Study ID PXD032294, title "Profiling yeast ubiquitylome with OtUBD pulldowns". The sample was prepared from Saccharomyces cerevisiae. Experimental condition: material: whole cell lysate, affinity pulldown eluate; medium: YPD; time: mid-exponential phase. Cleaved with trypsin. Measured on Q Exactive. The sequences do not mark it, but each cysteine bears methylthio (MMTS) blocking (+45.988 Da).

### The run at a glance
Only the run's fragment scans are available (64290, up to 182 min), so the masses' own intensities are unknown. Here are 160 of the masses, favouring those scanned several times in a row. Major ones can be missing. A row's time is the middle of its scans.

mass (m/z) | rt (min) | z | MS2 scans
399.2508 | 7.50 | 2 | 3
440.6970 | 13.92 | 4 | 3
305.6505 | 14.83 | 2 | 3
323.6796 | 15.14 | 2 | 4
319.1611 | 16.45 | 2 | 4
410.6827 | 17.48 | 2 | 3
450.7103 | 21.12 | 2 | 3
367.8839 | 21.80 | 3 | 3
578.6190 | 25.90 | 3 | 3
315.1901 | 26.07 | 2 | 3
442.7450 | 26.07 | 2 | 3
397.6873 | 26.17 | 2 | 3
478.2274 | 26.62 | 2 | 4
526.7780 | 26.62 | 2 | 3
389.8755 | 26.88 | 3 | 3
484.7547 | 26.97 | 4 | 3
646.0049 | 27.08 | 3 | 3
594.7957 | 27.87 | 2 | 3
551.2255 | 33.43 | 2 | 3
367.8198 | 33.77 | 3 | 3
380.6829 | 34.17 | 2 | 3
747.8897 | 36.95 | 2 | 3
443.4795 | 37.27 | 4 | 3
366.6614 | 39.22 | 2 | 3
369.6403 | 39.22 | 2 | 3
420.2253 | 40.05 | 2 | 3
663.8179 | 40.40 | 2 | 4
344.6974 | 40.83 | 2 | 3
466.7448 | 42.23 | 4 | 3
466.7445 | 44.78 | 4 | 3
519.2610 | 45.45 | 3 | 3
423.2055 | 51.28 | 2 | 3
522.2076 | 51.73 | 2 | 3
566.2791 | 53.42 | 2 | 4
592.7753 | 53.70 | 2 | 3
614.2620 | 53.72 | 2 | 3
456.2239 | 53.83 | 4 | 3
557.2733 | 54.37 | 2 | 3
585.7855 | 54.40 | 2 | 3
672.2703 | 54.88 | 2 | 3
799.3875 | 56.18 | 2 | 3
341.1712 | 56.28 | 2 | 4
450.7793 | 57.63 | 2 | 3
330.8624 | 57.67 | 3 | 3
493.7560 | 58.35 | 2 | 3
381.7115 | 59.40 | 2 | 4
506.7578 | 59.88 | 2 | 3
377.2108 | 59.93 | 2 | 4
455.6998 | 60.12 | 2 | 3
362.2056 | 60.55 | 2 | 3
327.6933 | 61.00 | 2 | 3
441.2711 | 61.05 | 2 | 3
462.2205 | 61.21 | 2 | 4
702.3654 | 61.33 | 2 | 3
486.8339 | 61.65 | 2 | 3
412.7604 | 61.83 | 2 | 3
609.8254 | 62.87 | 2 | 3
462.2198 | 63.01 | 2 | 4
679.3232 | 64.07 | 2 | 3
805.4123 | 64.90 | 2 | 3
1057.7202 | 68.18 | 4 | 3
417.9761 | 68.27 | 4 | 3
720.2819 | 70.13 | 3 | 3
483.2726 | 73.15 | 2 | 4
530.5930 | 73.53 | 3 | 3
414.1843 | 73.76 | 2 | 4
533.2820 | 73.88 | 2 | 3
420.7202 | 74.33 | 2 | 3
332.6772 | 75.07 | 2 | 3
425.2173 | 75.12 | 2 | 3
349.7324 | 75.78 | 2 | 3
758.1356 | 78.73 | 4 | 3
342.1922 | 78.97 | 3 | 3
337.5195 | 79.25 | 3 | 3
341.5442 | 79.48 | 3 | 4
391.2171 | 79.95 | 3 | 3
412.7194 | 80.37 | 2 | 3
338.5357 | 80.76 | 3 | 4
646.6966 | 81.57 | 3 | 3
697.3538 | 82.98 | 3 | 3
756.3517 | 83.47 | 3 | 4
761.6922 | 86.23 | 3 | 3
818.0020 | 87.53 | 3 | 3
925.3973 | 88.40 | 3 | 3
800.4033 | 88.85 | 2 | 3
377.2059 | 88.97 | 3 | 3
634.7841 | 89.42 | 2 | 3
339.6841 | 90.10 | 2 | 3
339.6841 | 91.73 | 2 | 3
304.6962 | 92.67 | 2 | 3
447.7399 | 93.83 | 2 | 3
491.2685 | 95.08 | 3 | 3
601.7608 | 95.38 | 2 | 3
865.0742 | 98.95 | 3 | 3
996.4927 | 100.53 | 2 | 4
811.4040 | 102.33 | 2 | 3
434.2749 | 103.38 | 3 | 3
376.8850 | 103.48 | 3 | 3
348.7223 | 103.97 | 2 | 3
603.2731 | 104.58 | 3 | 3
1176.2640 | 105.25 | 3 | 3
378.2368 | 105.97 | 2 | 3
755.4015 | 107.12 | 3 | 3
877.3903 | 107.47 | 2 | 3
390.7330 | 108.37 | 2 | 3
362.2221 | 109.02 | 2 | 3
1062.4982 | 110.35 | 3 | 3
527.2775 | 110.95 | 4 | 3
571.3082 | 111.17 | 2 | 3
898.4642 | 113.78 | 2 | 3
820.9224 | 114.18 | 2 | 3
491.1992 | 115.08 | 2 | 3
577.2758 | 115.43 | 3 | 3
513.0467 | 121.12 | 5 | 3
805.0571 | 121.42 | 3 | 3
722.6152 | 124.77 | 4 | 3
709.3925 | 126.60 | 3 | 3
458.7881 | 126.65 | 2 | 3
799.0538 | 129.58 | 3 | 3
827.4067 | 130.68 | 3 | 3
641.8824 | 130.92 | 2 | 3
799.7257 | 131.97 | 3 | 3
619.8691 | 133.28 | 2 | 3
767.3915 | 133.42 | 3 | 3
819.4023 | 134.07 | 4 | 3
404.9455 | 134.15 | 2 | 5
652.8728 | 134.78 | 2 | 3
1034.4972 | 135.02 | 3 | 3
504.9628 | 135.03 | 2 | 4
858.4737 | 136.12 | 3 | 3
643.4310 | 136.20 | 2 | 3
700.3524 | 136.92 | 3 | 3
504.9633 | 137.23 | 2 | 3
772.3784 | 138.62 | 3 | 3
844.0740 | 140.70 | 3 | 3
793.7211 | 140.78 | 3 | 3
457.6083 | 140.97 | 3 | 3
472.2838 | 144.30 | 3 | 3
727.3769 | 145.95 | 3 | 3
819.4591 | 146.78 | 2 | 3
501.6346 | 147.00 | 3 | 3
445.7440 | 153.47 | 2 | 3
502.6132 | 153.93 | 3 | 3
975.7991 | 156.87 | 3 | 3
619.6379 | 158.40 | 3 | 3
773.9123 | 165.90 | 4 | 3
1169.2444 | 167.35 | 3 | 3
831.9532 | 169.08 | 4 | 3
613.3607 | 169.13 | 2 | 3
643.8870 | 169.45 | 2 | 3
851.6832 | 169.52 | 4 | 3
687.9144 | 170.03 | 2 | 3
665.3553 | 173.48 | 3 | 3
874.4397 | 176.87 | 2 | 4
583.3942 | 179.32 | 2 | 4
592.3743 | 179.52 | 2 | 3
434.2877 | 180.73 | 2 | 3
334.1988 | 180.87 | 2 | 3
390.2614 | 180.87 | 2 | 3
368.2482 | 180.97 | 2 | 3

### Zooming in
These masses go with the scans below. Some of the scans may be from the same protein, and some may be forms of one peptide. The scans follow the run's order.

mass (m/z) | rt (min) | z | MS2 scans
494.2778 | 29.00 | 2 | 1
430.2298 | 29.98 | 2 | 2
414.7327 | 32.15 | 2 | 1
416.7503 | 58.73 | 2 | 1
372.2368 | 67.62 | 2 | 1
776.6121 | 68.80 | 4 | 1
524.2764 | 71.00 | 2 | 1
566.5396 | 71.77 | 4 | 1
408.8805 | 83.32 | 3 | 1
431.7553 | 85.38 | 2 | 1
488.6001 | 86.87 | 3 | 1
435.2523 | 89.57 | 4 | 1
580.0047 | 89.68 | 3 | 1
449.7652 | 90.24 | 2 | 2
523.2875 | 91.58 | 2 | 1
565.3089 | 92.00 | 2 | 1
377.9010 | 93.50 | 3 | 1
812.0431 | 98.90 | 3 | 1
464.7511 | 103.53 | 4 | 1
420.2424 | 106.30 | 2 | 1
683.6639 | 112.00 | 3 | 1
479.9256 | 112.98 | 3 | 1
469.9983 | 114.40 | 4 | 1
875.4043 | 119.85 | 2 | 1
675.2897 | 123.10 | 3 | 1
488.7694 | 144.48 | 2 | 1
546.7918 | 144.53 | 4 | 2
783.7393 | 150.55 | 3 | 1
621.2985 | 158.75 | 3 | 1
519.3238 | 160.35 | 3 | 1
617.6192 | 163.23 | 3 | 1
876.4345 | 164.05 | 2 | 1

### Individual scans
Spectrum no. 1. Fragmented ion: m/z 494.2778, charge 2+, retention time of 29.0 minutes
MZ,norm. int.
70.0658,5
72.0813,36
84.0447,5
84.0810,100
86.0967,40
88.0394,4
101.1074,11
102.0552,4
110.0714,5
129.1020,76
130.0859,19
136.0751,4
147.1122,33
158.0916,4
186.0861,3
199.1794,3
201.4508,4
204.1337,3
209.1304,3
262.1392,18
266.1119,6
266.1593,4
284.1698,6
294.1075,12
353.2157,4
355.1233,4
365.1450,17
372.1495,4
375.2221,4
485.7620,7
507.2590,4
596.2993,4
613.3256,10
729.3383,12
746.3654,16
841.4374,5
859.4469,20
Interpreted peaks: y(1) at 147.11, y(2) at 262.14, y(3) at 375.22, y(6) at 746.37, y(7) at 859.45, b(5) at 613.33, b(7) at 841.44, y(1)-18 at 129.10, y(1)-17 at 130.09, y(6)-17 at 729.34, b(3)-17 at 353.22, b(5)-17 at 596.30, a(1) at 101.11, p-17^2 at 485.76, int(QQD) at 372.15, immonium Q-17 at 84.04, immonium K-17 at 84.08, immonium L/I at 86.10, immonium D at 88.04
Peptide call: KLQQDIDK [99%]
Source protein: General negative regulator of transcription subunit 5 (NOT5, Q12514)

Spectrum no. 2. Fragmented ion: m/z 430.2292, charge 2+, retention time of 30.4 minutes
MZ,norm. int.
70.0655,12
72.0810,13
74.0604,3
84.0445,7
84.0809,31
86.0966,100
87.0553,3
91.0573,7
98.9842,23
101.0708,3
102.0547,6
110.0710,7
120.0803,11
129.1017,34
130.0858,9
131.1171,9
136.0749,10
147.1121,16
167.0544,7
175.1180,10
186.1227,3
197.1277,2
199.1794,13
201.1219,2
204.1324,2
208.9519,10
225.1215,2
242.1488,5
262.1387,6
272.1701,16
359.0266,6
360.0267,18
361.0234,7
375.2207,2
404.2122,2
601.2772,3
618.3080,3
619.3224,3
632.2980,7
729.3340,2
Compared with scan 1, this peptide measures about 128.10 Da lighter. Recurring here: scan 1's y(1), y(2) and y(3).
Interpreted peaks: y(1) at 147.11, y(2) at 262.14, y(3) at 375.22, y(5) at 618.31, b(2) at 242.15, y(1)-18 at 129.10, y(1)-17 at 130.09, y(5)-17 at 601.28, y(6)-17 at 729.33, b(2)-17 at 225.12, immonium Q-17 at 84.04, immonium K-17 at 84.08, immonium L/I at 86.10, immonium Q at 101.07
Peptide call: LQQDIDK [95%]
Source protein: General negative regulator of transcription subunit 5 (NOT5, Q12514)

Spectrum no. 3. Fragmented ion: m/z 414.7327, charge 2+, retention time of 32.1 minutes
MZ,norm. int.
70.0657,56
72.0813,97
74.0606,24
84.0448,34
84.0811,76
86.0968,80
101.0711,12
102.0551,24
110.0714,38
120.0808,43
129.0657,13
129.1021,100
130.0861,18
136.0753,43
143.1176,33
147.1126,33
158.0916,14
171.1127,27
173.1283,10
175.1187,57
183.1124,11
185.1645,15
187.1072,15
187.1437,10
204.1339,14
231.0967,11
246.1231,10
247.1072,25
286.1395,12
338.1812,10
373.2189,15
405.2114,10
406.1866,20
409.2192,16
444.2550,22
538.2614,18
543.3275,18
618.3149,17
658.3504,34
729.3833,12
Interpreted peaks: y(1) at 175.12, y(3) at 373.22, y(4) at 444.26, y(5) at 543.33, y(6) at 658.35, y(7) at 729.38, b(2) at 171.11, b(3) at 286.14, y(1)-17 at 158.09, a(2) at 143.12, immonium P at 70.07, immonium V at 72.08, immonium T at 74.06
Peptide call: VADVAPTR [99%]
Source protein: Chromatin-remodeling ATPase INO80 (INO80, P53115)

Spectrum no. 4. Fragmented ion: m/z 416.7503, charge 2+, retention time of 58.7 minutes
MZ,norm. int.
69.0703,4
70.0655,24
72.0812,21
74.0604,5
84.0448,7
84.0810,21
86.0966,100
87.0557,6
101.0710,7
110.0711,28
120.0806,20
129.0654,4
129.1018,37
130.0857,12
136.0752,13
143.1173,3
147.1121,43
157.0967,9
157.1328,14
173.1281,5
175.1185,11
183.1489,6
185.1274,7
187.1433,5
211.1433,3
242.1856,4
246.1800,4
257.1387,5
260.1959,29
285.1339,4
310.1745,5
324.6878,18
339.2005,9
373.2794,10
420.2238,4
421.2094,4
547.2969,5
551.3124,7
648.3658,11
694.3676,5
Interpreted peaks: y(1) at 147.11, y(2) at 310.17, y(4) at 551.31, y(5) at 648.37, y(5)^2 at 324.69, b(2) at 185.13, y(1)-18 at 129.10, y(1)-17 at 130.09, y(3)-18 at 420.22, y(3)-17 at 421.21, a(2) at 157.13, int(PL-28) at 183.15, int(PL) at 211.14, int(PLQ) at 339.20, immonium P at 70.07, immonium Q-17 at 84.04, immonium K-17 at 84.08, immonium L/I at 86.10, immonium Q at 101.07, immonium Y at 136.08
Peptide call: IAPLQYK [95%]
Source protein: Ubiquitin ligase-binding protein BUL1 (BUL1, P48524)

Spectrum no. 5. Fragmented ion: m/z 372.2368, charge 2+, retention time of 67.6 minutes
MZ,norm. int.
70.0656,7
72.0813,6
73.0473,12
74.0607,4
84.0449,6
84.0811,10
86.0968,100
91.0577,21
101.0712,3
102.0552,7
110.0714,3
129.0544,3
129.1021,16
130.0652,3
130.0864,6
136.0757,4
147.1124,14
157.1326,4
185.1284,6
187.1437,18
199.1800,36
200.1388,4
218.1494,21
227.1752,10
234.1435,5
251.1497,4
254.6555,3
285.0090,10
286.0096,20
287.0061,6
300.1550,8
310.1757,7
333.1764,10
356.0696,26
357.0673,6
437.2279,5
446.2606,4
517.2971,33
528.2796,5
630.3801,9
Interpreted peaks: y(1) at 147.11, y(2) at 218.15, y(3) at 333.18, y(4) at 446.26, y(5) at 517.30, y(6) at 630.38, b(2) at 227.18, y(1)-18 at 129.10, y(1)-17 at 130.09, y(2)-18 at 200.14, a(2) at 199.18, int(LA-28) at 157.13, int(LA) at 185.13, int(ALD) at 300.16, immonium K-17 at 84.08, immonium L/I at 86.10
Peptide call: LLALDAK [99%]
Source protein: ER membrane protein complex subunit 1 (EMC1, P25574)

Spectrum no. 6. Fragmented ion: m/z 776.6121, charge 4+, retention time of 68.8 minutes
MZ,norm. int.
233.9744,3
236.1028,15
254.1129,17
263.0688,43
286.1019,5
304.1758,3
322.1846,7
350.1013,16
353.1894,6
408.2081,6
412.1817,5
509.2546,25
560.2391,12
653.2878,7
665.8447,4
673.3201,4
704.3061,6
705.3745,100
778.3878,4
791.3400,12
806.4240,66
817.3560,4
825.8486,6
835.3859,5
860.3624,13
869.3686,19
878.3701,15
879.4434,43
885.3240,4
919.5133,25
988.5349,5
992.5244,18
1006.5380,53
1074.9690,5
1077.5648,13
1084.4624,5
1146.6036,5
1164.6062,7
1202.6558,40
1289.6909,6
Interpreted peaks: y(4) at 408.21, y(5) at 509.25, y(7) at 705.37, y(7)^2 at 353.19, y(8) at 806.42, y(9) at 919.51, y(10) at 1006.54, y(11) at 1077.56, y(12) at 1164.61, b(3) at 322.18, b(6) at 653.29, b(14)^2 at 704.31, b(16)^2 at 791.34, b(18)^2 at 878.37, y(10)-18 at 988.53, y(12)-18 at 1146.60, y(14)-18^2 at 665.84, b(3)-18 at 304.18, b(8)-18 at 835.39, b(17)-18^2 at 825.85, b(18)-18^2 at 869.37, b(23)-17^2 at 1084.46
Peptide call: HALSEDSISHTGN(+0.98)GSSSSPSSASLTPVTSSSK [80%]
Source protein: Ubiquitin ligase-binding protein BUL1 (BUL1, P48524), if the peptide is right

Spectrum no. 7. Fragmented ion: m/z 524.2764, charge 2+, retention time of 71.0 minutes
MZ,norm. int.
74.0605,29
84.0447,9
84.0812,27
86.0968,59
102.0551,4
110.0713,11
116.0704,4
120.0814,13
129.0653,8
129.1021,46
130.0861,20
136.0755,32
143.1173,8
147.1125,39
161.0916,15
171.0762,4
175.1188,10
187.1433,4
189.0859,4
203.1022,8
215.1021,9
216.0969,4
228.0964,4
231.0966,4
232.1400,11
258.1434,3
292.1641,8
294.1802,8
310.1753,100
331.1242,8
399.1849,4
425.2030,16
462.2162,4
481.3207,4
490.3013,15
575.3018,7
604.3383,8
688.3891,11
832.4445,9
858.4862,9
Interpreted peaks: y(1) at 147.11, y(2) at 294.18, y(4) at 490.30, y(5) at 604.34, b(2) at 216.10, b(3) at 331.12, y(1)-18 at 129.10, y(1)-17 at 130.09, a(1) at 74.06, immonium K-17 at 84.08, immonium L/I at 86.10, immonium F at 120.08
Peptide call: TNDINPVFK [99%]
Source protein: Exocyst complex component SEC3 (SEC3, P33332)
Likely also present: TSGLIIDAEK, charge 2, m/z 523.79; its peaks: b(2) at 189.09, y(4) at 462.22, y(5) at 575.30, y(6) at 688.39, y(8) at 858.49

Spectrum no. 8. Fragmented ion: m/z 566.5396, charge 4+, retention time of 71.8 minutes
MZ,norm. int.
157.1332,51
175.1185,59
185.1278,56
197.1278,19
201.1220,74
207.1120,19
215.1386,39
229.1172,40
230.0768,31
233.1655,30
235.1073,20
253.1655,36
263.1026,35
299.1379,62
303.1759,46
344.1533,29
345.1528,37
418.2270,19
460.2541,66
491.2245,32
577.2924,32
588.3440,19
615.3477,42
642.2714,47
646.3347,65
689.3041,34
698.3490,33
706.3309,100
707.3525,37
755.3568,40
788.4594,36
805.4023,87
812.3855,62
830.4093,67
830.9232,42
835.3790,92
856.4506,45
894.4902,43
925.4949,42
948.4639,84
Interpreted peaks: y(1) at 175.12, y(4) at 460.25, y(5) at 588.34, y(7) at 788.46, y(14)^2 at 830.41, b(2) at 235.11, b(4) at 491.22, b(3)-18 at 345.15, a(2) at 207.11
Peptide call: FSQQIPSQQYMHTVKPTSR [90%]
Source protein: Protein PAM1 (PAM1, P37304)

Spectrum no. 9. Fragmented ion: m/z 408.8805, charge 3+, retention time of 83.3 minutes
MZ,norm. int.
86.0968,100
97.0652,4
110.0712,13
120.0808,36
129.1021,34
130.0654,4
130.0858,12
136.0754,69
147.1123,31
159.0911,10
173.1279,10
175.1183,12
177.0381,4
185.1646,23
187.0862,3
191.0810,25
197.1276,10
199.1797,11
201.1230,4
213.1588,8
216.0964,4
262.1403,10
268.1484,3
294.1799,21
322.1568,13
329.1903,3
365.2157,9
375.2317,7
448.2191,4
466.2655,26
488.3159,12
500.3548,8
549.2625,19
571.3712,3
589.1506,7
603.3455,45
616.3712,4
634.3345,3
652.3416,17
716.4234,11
Interpreted peaks: y(1) at 147.11, y(2) at 262.14, y(3) at 448.22, y(4) at 549.26, y(1)-18 at 129.10, y(1)-17 at 130.09, y(3)-17^2 at 216.10, immonium L/I at 86.10, immonium F at 120.08, immonium W at 159.09
Peptide call: GKETFITWDK [75%]
Source protein: Homeostatic regulator of DAG (CRM2, Q12275), if the peptide is right

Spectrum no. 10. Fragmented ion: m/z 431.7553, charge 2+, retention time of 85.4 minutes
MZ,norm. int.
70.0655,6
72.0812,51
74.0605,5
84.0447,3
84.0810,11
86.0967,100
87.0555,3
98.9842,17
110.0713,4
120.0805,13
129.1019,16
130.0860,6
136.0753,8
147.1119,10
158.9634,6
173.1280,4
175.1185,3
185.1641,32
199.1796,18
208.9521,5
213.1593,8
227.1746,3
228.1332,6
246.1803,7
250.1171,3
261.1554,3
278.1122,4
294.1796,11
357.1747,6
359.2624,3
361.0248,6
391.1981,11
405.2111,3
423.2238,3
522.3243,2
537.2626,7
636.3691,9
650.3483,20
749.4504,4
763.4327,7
Interpreted peaks: y(1) at 147.11, y(2) at 294.18, y(3) at 423.22, y(4) at 537.26, y(5) at 650.35, y(6) at 763.43, b(2) at 213.16, y(1)-18 at 129.10, y(1)-17 at 130.09, y(3)-18 at 405.21, a(2) at 185.16, int(LL-28) at 199.18, int(LL) at 227.17, int(LN) at 228.13, int(LNE) at 357.17, immonium V at 72.08, immonium E-18 at 84.04, immonium K-17 at 84.08, immonium L/I at 86.10, immonium N at 87.06, immonium F at 120.08
Peptide call: VLLNEFK [99%]
Source protein: RNA exonuclease NGL2 (NGL2, Q03264)

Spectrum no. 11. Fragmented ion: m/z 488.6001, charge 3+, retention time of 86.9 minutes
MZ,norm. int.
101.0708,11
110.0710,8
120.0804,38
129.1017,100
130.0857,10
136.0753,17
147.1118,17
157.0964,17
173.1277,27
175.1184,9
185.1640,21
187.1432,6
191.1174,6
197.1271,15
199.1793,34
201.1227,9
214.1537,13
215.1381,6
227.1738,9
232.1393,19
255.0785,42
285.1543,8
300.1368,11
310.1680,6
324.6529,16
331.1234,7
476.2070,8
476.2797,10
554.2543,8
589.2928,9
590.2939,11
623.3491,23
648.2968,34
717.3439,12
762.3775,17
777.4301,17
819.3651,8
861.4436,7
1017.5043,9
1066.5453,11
Interpreted peaks: y(1) at 147.11, y(4) at 476.28, y(5) at 623.35, y(9) at 1066.55, b(2) at 157.10, b(3) at 285.15, y(1)-17 at 130.09, a(2) at 129.10, int(TND) at 331.12, immonium Q at 101.07, immonium F at 120.08
Peptide call: GVQITNDIFSNKK [99%]
Source protein: Poly(A) polymerase (PAP1, P29468)

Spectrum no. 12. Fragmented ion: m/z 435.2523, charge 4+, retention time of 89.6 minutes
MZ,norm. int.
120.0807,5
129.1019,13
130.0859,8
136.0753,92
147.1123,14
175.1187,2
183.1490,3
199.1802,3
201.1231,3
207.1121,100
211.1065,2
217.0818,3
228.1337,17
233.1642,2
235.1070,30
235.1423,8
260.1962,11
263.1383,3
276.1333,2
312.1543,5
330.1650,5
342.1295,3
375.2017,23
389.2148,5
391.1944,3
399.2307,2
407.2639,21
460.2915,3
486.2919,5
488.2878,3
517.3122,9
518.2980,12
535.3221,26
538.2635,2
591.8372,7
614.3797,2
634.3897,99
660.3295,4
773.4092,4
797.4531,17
Interpreted peaks: y(1) at 147.11, y(4) at 486.29, y(5) at 614.38, y(10)^2 at 591.84, b(2) at 201.12, b(3) at 330.17, b(13)^3 at 488.29, y(1)-18 at 129.10, y(1)-17 at 130.09, b(3)-18 at 312.15
Peptide call: LSELIPEDVKKPLEK [90%]
Source protein: Ubiquitin ligase-binding protein BUL1 (BUL1, P48524)

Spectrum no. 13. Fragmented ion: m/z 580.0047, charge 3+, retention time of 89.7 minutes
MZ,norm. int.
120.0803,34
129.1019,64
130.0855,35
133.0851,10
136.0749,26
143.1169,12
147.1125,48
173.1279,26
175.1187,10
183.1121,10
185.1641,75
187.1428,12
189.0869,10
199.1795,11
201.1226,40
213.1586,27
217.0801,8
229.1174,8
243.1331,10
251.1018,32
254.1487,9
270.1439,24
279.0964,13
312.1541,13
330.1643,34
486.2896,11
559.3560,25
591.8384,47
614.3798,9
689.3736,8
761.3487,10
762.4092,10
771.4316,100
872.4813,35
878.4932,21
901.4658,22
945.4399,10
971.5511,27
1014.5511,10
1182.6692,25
The same neutral mass as scan 12, in a different charge state and at about the same time. Recurring here: that scan's b(2), b(3), y(1), y(4), y(5) and y(10)^2.
Interpreted peaks: y(1) at 147.11, y(4) at 486.29, y(5) at 614.38, y(10) at 1182.67, y(10)^2 at 591.84, b(2) at 201.12, b(3) at 330.16, y(1)-18 at 129.10, y(1)-17 at 130.09, b(2)-18 at 183.11, b(3)-18 at 312.15, a(2) at 173.13
Peptide call: LSELIPEDVKKPLEK [90%]
Source protein: Ubiquitin ligase-binding protein BUL1 (BUL1, P48524)

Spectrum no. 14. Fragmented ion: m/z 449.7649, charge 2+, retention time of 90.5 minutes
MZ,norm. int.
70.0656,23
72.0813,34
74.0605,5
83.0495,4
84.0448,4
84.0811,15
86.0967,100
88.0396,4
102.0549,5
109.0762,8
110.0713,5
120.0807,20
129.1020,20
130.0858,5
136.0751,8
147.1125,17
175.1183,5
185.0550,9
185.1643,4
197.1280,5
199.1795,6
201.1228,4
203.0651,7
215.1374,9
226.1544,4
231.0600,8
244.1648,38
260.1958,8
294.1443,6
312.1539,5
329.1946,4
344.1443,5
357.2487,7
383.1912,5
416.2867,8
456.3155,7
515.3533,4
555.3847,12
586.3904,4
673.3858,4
Interpreted peaks: y(1) at 147.11, y(2) at 244.16, y(3) at 357.25, y(4) at 456.32, y(5) at 555.38, b(2) at 231.06, b(3) at 344.14, y(1)-18 at 129.10, y(1)-17 at 130.09, y(2)-18 at 226.15, a(1) at 88.04, a(2) at 203.07, immonium P at 70.07, immonium V at 72.08, immonium K-17 at 84.08, immonium L/I at 86.10
Peptide call: DDLVVLPK [99%]
Source protein: 60S ribosomal export protein NMD3 (NMD3, P38861)

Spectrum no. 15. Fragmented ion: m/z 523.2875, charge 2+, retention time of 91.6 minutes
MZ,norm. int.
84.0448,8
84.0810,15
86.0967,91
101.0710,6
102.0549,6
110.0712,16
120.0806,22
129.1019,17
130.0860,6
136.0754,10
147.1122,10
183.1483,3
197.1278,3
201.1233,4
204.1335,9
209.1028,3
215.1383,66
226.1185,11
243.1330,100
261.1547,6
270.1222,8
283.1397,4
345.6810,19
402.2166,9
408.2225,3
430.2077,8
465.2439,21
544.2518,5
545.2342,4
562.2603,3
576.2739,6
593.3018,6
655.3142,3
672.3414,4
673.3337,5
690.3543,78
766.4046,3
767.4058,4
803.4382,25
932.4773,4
Interpreted peaks: y(1) at 147.11, y(2) at 261.15, y(3) at 408.22, y(4) at 465.24, y(5) at 593.30, y(6) at 690.35, y(6)^2 at 345.68, y(7) at 803.44, y(8) at 932.48, b(2) at 243.13, y(1)-18 at 129.10, y(1)-17 at 130.09, y(5)-17 at 576.27, y(6)-17 at 673.33, b(7)-18 at 767.41, a(2) at 215.14, int(PQ) at 226.12, int(PQG) at 283.14, int(PQGF) at 430.21, int(PQGFN) at 544.25, immonium E-18 at 84.04, immonium K-17 at 84.08, immonium L/I at 86.10, immonium Q at 101.07, immonium E at 102.05, immonium F at 120.08
Peptide call: LELPQGFNK [99%]
Source protein: ER membrane protein complex subunit 1 (EMC1, P25574)

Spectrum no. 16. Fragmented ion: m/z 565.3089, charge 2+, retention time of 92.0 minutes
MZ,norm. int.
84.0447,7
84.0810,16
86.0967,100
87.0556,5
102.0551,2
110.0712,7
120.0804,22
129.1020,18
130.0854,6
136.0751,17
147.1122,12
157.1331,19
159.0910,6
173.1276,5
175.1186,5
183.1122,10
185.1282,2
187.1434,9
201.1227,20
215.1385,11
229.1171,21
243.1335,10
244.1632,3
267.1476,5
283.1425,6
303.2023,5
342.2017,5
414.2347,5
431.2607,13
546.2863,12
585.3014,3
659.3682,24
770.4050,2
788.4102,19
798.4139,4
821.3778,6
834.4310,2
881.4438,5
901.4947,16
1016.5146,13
Interpreted peaks: y(1) at 147.11, y(3) at 303.20, y(4) at 431.26, y(5) at 546.29, y(6) at 659.37, y(7) at 788.41, y(8) at 901.49, y(9) at 1016.51, b(2) at 229.12, b(3) at 342.20, y(1)-18 at 129.10, y(1)-17 at 130.09, y(4)-17 at 414.23, y(7)-18 at 770.41, a(2) at 201.12, int(LE-28) at 215.14, int(LE) at 243.13, immonium E-18 at 84.04, immonium K-17 at 84.08, immonium L/I at 86.10, immonium E at 102.06
Peptide call: LDLEIDQGVK [99%]
Source protein: ER membrane protein complex subunit 1 (EMC1, P25574)

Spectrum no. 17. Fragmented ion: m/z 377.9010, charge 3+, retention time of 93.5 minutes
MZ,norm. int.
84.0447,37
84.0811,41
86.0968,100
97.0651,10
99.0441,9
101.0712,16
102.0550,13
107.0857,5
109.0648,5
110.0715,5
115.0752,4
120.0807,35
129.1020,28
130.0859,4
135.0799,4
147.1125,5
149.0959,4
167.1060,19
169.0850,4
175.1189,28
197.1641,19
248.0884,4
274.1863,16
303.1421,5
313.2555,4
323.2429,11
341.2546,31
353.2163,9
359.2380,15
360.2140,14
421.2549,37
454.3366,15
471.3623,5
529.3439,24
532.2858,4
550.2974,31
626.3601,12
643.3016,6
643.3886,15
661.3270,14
Interpreted peaks: y(1) at 175.12, y(2) at 274.19, y(3) at 421.25, y(4) at 550.30, b(3) at 341.25, b(4) at 454.34, y(4)-18 at 532.29, y(5)-17 at 661.33, b(3)-18 at 323.24, a(3) at 313.26, immonium E-18 at 84.04, immonium K-17 at 84.08, immonium L/I at 86.10, immonium Q at 101.07, immonium E at 102.06, immonium F at 120.08
Peptide call: KVILQEFVR [99%]
Source protein: Poly(A) polymerase (PAP1, P29468)

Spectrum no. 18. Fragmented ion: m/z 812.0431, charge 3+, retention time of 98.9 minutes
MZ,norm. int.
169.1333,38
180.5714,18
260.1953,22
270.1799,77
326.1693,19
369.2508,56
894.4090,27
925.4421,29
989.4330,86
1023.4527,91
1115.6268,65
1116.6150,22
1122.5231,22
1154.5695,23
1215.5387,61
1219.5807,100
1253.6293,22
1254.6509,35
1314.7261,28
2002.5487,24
Interpreted peaks: y(2) at 260.20, y(7) at 894.41, y(8) at 1023.45, y(9) at 1122.52, y(10) at 1219.58, b(8) at 989.43, b(10) at 1215.54, int(EPV) at 326.17
Peptide call: KLQNNEM(+15.99)DPEPVEEFQDDIK [90%]
Source protein: General negative regulator of transcription subunit 5 (NOT5, Q12514)

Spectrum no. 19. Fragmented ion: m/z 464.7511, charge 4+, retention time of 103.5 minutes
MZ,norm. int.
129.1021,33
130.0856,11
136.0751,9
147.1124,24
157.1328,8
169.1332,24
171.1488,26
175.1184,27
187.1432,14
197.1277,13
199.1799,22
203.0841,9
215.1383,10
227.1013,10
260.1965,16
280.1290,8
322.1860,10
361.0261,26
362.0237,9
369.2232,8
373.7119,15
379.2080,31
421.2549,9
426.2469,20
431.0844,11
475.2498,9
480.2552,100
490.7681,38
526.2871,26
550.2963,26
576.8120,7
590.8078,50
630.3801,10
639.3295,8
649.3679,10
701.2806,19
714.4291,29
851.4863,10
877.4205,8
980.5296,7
Interpreted peaks: y(1) at 175.12, y(2) at 322.19, y(3) at 379.21, y(4) at 480.26, b(6) at 714.43, b(7) at 851.49, b(7)^2 at 426.25, b(8) at 980.53, b(8)^2 at 490.77, b(9)^2 at 526.29, b(10)^2 at 590.81, b(11)^2 at 639.33, int(PV-28) at 169.13, int(PV) at 197.13, int(EP) at 227.10
Peptide call: RPFLSLHEAEPVTGFR [99%]
Source protein: RNA exonuclease NGL2 (NGL2, Q03264)

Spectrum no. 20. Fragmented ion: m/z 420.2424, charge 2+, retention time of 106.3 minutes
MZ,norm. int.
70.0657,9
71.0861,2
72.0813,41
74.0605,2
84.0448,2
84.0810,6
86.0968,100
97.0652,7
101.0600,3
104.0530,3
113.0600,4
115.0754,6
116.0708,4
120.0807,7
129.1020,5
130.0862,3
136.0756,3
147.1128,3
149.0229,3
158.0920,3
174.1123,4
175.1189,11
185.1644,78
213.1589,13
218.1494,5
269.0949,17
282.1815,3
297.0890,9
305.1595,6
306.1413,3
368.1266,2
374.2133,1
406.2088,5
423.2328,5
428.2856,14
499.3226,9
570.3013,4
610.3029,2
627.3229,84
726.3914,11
Interpreted peaks: y(1) at 175.12, y(3) at 423.23, y(4) at 570.30, y(5) at 627.32, y(6) at 726.39, b(2) at 213.16, y(1)-17 at 158.09, y(2)-17 at 305.16, y(3)-17 at 406.21, a(2) at 185.16, int(GFT) at 306.14, immonium V at 72.08, immonium T at 74.06, immonium L/I at 86.10, immonium F at 120.08
Peptide call: LVGFTFR [99%]
Source protein: Cell cycle protein kinase DBF2 (DBF2, P22204) (or a close relative)

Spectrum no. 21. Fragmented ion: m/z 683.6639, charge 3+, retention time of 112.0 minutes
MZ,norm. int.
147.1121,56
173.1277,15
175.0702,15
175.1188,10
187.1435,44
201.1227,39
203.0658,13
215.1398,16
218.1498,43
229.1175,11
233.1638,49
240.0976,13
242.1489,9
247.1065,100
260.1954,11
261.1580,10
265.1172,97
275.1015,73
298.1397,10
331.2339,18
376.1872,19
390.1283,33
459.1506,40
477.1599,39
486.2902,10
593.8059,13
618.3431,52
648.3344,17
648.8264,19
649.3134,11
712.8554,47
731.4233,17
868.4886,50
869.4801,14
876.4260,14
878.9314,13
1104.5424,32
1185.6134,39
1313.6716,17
Interpreted peaks: y(1) at 147.11, y(2) at 218.15, y(3) at 331.23, y(6) at 618.34, y(7) at 731.42, y(8) at 868.49, y(11) at 1185.61, y(12) at 1313.67, y(16)^2 at 878.93, y(2)-17 at 201.12, y(12)-18^2 at 648.33, y(12)-17^2 at 648.83, y(13)-17^2 at 712.86, b(2)-18 at 275.10, b(3)-18 at 390.13, b(4)-18 at 477.16, a(2) at 265.12, int(DS-28) at 175.07, int(DS) at 203.07, int(DL) at 229.12, int(LQ) at 242.15
Peptide call: EYDSLQQSTEHLATDLAK [99%]
Source protein: CCR4-Not complex 3'-5'-exoribonuclease subunit Ccr4 (CCR4, P31384)

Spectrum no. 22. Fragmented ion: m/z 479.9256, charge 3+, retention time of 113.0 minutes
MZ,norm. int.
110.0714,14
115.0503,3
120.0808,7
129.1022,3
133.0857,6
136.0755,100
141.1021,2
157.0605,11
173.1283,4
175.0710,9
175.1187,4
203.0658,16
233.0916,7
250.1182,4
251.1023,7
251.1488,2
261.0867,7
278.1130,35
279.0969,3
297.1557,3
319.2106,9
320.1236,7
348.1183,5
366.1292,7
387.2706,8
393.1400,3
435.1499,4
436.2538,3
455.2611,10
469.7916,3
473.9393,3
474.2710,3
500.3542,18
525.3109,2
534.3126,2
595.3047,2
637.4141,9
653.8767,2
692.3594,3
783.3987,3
Interpreted peaks: y(5) at 595.30, y(6) at 692.36, y(1)-18 at 129.10, immonium F at 120.08
Peptide call: IKDLEFPAFTEK [60%]
Source protein: Cell cycle protein kinase DBF2 (DBF2, P22204), if the peptide is right

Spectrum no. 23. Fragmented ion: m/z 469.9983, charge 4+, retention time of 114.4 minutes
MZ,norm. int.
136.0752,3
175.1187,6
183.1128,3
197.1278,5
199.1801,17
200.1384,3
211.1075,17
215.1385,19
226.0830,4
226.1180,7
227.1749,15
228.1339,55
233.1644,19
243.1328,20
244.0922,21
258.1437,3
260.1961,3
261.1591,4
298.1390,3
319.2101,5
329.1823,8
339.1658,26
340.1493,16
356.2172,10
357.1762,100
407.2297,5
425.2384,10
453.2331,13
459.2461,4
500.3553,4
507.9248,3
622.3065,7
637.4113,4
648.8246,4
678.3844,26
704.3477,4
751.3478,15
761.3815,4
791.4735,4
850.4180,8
Interpreted peaks: y(1) at 175.12, y(3) at 459.25, y(4) at 622.31, y(5) at 751.35, y(6) at 850.42, y(10)^2 at 648.82, y(12)^2 at 761.38, y(12)^3 at 507.92, b(2) at 243.13, b(3) at 356.22, y(11)-17^2 at 704.35, a(2) at 215.14, immonium Y at 136.08
Peptide call: LELPQGFNKVEYFHR [99%]
Source protein: ER membrane protein complex subunit 1 (EMC1, P25574)

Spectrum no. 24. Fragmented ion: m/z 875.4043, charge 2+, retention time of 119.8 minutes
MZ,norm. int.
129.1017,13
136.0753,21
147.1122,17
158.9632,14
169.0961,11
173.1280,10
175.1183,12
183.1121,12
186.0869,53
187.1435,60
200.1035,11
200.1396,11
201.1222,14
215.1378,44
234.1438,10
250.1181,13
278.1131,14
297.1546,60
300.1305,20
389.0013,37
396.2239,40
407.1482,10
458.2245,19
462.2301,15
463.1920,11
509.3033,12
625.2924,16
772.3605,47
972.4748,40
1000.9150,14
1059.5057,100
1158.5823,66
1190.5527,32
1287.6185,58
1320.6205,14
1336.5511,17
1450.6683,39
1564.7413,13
Interpreted peaks: y(1) at 175.12, y(4) at 462.23, y(5) at 625.29, y(6) at 772.36, y(8) at 972.47, y(9) at 1059.51, y(10) at 1158.58, y(11) at 1287.62, y(12) at 1450.67, b(2) at 186.09, b(3) at 300.13, b(4) at 463.19, int(SL-28) at 173.13, int(SL-18) at 183.11, int(SL) at 201.12, int(NY-28) at 250.12, int(NY) at 278.11, immonium Y at 136.08
Peptide call: NANYEVSSLFYGTER [99%]
Source protein: Protein PAM1 (PAM1, P37304)

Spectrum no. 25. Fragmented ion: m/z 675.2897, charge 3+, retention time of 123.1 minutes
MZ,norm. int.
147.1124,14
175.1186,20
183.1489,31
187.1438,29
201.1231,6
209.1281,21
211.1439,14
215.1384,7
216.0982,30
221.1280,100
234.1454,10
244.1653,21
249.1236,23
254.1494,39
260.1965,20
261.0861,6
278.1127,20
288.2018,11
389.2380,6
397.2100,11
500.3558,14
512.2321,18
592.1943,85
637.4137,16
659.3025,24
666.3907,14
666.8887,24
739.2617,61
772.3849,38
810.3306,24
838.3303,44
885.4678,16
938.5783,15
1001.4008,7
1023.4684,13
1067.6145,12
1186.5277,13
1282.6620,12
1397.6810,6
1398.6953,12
Interpreted peaks: y(2) at 260.20, y(3) at 389.24, y(8) at 1023.47, y(8)^2 at 512.23, y(9) at 1186.53, b(5) at 592.19, b(6) at 739.26, b(7) at 838.33, b(8) at 1001.40, a(2) at 278.11, a(7) at 810.33
Peptide call: RCGNDFVYNEEDFEKL [90%]
Source protein: General negative regulator of transcription subunit 5 (NOT5, Q12514)

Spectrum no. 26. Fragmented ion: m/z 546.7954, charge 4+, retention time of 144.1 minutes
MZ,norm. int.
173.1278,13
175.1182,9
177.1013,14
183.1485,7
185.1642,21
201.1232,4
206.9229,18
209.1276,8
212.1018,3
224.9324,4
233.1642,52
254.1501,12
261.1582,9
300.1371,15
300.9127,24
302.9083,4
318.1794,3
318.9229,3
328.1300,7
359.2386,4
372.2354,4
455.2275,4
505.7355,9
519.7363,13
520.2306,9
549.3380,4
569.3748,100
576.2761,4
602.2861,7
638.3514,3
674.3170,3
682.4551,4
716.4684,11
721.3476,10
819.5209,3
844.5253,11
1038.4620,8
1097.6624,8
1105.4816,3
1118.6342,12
Interpreted peaks: y(1) at 175.12, y(3) at 359.24, y(5) at 569.37, y(6) at 682.46, y(7) at 819.52, y(10) at 1118.63, b(2) at 261.16, b(3) at 318.18, b(12)-18^2 at 674.32, a(2) at 233.16, int(PN) at 212.10
Peptide call: FIGFPNDKFPSDHIPLLAR [90%]
Source protein: CCR4-Not complex 3'-5'-exoribonuclease subunit Ccr4 (CCR4, P31384)

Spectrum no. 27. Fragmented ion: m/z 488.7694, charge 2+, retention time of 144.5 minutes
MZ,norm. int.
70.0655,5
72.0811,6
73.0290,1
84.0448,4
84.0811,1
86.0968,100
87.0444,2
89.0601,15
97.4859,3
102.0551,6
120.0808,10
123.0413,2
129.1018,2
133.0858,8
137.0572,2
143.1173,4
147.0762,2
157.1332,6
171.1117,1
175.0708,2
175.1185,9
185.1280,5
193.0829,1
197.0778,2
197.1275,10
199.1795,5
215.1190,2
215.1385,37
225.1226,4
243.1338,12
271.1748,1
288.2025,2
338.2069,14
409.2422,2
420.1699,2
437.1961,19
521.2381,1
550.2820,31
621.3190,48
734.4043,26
Interpreted peaks: y(1) at 175.12, y(2) at 288.20, y(3) at 437.20, y(4) at 550.28, y(5) at 621.32, y(6) at 734.40, b(2) at 243.13, y(2)-17 at 271.17, y(3)-17 at 420.17, b(2)-18 at 225.12, b(3)-18 at 338.21, b(4)-18 at 409.24, a(1) at 102.06, a(2) at 215.14, int(LA-28) at 157.13, int(LA) at 185.13, immonium E-18 at 84.04, immonium L/I at 86.10
Peptide call: ELLAICLR [99%]
Source protein: 60S ribosomal export protein NMD3 (NMD3, P38861)

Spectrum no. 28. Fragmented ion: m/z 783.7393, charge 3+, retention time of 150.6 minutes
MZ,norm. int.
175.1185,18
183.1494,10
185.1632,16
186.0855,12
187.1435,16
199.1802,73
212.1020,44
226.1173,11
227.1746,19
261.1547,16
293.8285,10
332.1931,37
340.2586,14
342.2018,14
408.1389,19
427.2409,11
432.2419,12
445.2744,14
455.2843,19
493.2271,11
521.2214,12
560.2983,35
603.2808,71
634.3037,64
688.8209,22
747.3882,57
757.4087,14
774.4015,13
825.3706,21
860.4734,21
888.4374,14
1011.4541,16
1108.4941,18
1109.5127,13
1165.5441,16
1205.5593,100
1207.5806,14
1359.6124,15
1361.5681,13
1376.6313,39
Interpreted peaks: y(2) at 261.15, y(3) at 332.19, y(4) at 445.27, y(5) at 560.30, y(7) at 774.40, y(8) at 888.44, y(10) at 1165.54, y(12) at 1376.63, y(12)^2 at 688.82, b(2) at 227.17, b(5) at 634.30, b(6) at 747.39, b(7) at 860.47, y(9)-17^2 at 493.23, y(12)-17 at 1359.61, a(2) at 199.18, int(AN) at 186.09, int(PN) at 212.10, int(LIL) at 340.26, int(DLI) at 342.20, int(YED) at 408.14, int(DLIL) at 455.28, int(IYED) at 521.22
Peptide call: LIYEDLILPNYNNDVDIANK [99%]
Source protein: Chromatin-remodeling ATPase INO80 (INO80, P53115)

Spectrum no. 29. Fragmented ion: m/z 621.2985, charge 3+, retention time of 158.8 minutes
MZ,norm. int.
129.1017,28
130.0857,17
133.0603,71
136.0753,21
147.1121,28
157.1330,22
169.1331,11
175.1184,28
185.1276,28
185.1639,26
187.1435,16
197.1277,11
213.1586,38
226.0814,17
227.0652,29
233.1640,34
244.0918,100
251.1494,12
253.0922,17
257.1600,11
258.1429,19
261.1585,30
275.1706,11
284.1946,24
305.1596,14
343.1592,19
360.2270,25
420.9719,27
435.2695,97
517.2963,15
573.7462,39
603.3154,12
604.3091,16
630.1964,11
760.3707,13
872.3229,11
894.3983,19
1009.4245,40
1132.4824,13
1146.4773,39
Interpreted peaks: y(1) at 147.11, y(2) at 275.17, y(4) at 517.30, y(7) at 894.40, y(8) at 1009.42, y(9) at 1146.48, y(9)^2 at 573.75, y(12)^2 at 760.37, b(2) at 244.09, b(3) at 343.16, b(5) at 603.32, y(1)-18 at 129.10, y(1)-17 at 130.09, y(2)-18 at 257.16, y(2)-17 at 258.14, b(2)-18 at 226.08, b(2)-17 at 227.07, int(VLF) at 360.23
Peptide call: DQVLFIHDCLDELQK [99%]
Source protein: General negative regulator of transcription subunit 5 (NOT5, Q12514)

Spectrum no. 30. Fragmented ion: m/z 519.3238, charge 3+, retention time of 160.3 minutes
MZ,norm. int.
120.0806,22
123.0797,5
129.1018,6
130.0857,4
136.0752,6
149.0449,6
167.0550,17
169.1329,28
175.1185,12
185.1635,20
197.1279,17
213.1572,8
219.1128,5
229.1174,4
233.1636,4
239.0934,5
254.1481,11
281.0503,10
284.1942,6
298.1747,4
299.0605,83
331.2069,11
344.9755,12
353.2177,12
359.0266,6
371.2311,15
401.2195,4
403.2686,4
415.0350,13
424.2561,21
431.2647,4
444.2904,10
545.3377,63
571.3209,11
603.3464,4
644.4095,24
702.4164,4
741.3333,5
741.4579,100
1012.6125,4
Interpreted peaks: y(1) at 175.12, y(3) at 331.21, y(4) at 444.29, y(5) at 545.34, y(6) at 644.41, y(7) at 741.46, y(7)^2 at 371.23, y(10) at 1012.61, b(2) at 213.16, b(3) at 284.19, b(4) at 431.26, b(7) at 702.42, a(2) at 185.16, a(4) at 403.27, int(PV-28) at 169.13, int(PV) at 197.13, int(AF) at 219.11, int(PVT) at 298.17, immonium F at 120.08
Peptide call: LVAFISAIPVTLGVR [99%]
Source protein: Glycylpeptide N-tetradecanoyltransferase (NMT1, P14743)

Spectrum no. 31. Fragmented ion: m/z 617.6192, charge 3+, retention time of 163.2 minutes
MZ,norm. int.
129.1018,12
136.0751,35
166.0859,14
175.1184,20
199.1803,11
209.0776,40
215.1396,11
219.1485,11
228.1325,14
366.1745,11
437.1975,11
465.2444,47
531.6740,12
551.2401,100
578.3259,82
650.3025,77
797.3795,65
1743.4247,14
Interpreted peaks: y(1) at 175.12, y(3) at 437.20, y(4) at 551.24, y(5) at 650.30, y(6) at 797.38, b(4) at 465.24, b(5) at 578.33, int(NL) at 228.13, int(DIH) at 366.17
Peptide call: VDIHIPCTEFVNLCR [99%]
Source protein: Poly(A) polymerase (PAP1, P29468)

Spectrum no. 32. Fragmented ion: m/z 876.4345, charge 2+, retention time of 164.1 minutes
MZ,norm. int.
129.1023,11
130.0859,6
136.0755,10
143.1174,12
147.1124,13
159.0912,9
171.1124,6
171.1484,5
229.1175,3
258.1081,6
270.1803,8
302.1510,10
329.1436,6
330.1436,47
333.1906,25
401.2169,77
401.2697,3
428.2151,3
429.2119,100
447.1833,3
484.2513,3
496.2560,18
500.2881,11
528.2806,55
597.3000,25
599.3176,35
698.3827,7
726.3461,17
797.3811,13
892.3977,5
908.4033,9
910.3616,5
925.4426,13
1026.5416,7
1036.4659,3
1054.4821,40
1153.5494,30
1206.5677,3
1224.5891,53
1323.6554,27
Interpreted peaks: y(1) at 147.11, y(2) at 333.19, y(3) at 496.26, y(4) at 597.30, y(5) at 726.35, y(6) at 797.38, y(7) at 925.44, y(8) at 1054.48, y(9) at 1153.55, y(10) at 1224.59, y(11) at 1323.66, b(3) at 330.14, b(4) at 429.21, b(5) at 528.28, b(6) at 599.32, b(7) at 698.38, y(1)-18 at 129.10, y(1)-17 at 130.09, y(7)-17 at 908.40, y(8)-18 at 1036.47, y(10)-18 at 1206.57, a(3) at 302.15, a(4) at 401.22, a(5) at 500.29, int(AV-28) at 143.12, int(AV) at 171.11, int(VE) at 229.12, int(EQ) at 258.11, int(AVV) at 270.18, int(EQA) at 329.14, int(AVEQ) at 428.22, immonium Y at 136.08, immonium W at 159.09
Peptide call: (-17.03)-QFAVVAVEQAETYWK [99%]
Source protein: Protein PBDC1 homolog (YPL225W, Q08971)

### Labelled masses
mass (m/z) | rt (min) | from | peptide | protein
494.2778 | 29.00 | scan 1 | KLQQDIDK | NOT5
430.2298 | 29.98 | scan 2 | LQQDIDK | NOT5
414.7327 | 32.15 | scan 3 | VADVAPTR | INO80
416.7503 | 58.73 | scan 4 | IAPLQYK | BUL1
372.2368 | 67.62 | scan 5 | LLALDAK | EMC1
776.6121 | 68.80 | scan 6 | HALSEDSISHTGN(+0.98)GSSSSPSSASLTPVTSSSK (uncertain) | BUL1, if the peptide is right
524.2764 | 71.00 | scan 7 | TNDINPVFK | SEC3
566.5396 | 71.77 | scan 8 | FSQQIPSQQYMHTVKPTSR | PAM1
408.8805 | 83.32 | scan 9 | GKETFITWDK (uncertain) | CRM2, if the peptide is right
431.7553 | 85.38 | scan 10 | VLLNEFK | NGL2
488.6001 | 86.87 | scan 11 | GVQITNDIFSNKK | PAP1
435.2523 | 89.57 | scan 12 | LSELIPEDVKKPLEK | BUL1
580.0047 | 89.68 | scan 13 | LSELIPEDVKKPLEK | BUL1
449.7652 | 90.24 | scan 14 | DDLVVLPK | NMD3
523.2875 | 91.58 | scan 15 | LELPQGFNK | EMC1
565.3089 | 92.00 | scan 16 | LDLEIDQGVK | EMC1
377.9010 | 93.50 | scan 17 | KVILQEFVR | PAP1
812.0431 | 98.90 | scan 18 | KLQNNEM(+15.99)DPEPVEEFQDDIK | NOT5
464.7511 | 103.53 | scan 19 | RPFLSLHEAEPVTGFR | NGL2
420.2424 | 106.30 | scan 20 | LVGFTFR | DBF2 (or a close relative)
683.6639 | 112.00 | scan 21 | EYDSLQQSTEHLATDLAK | CCR4
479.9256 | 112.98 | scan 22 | IKDLEFPAFTEK (uncertain) | DBF2, if the peptide is right
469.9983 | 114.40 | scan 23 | LELPQGFNKVEYFHR | EMC1
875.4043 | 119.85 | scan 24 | NANYEVSSLFYGTER | PAM1
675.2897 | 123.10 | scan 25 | RCGNDFVYNEEDFEKL | NOT5
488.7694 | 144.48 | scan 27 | ELLAICLR | NMD3
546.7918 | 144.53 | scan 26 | FIGFPNDKFPSDHIPLLAR | CCR4
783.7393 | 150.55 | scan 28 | LIYEDLILPNYNNDVDIANK | INO80
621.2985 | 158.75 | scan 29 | DQVLFIHDCLDELQK | NOT5
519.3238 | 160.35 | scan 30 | LVAFISAIPVTLGVR | NMT1
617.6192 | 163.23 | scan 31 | VDIHIPCTEFVNLCR | PAP1
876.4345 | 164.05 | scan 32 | (-17.03)-QFAVVAVEQAETYWK | YPL225W

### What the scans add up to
- Scans 1, 2, 18, 25 and 29: 5 peptides of General negative regulator of transcription subunit 5 (NOT5, Q12514). These scans cover residues 5-12, 126-140, 170-189 and 545-560 of its 560 residues.
- Scans 3 and 28: 2 peptides of Chromatin-remodeling ATPase INO80 (INO80, P53115). These scans cover residues 34-41 and 1088-1107 of its 1489 residues.
- Scans 4, 12 and 13: 2 peptides of Ubiquitin ligase-binding protein BUL1 (BUL1, P48524). These scans cover residues 698-712 and 912-918 of its 976 residues. Scan 6 may belong here too.
- Scans 5, 15, 16 and 23: 4 peptides of ER membrane protein complex subunit 1 (EMC1, P25574). These scans cover residues 167-181, 281-287 and 326-335 of its 760 residues.
- Scans 8 and 24: 2 peptides of Protein PAM1 (PAM1, P37304). These scans cover residues 39-53 and 602-620 of its 830 residues.
- Scans 10 and 19: 2 peptides of RNA exonuclease NGL2 (NGL2, Q03264). These scans cover residues 96-111 and 145-151 of its 515 residues.
- Scans 11, 17 and 31: 3 peptides of Poly(A) polymerase (PAP1, P29468). These scans cover residues 322-343 and 479-493 of its 568 residues.
- Scans 14 and 27: 2 peptides of 60S ribosomal export protein NMD3 (NMD3, P38861). These scans cover residues 80-87 and 254-261 of its 518 residues.
- Scans 21 and 26: 2 peptides of CCR4-Not complex 3'-5'-exoribonuclease subunit Ccr4 (CCR4, P31384). These scans cover residues 485-502 and 806-824 of its 837 residues.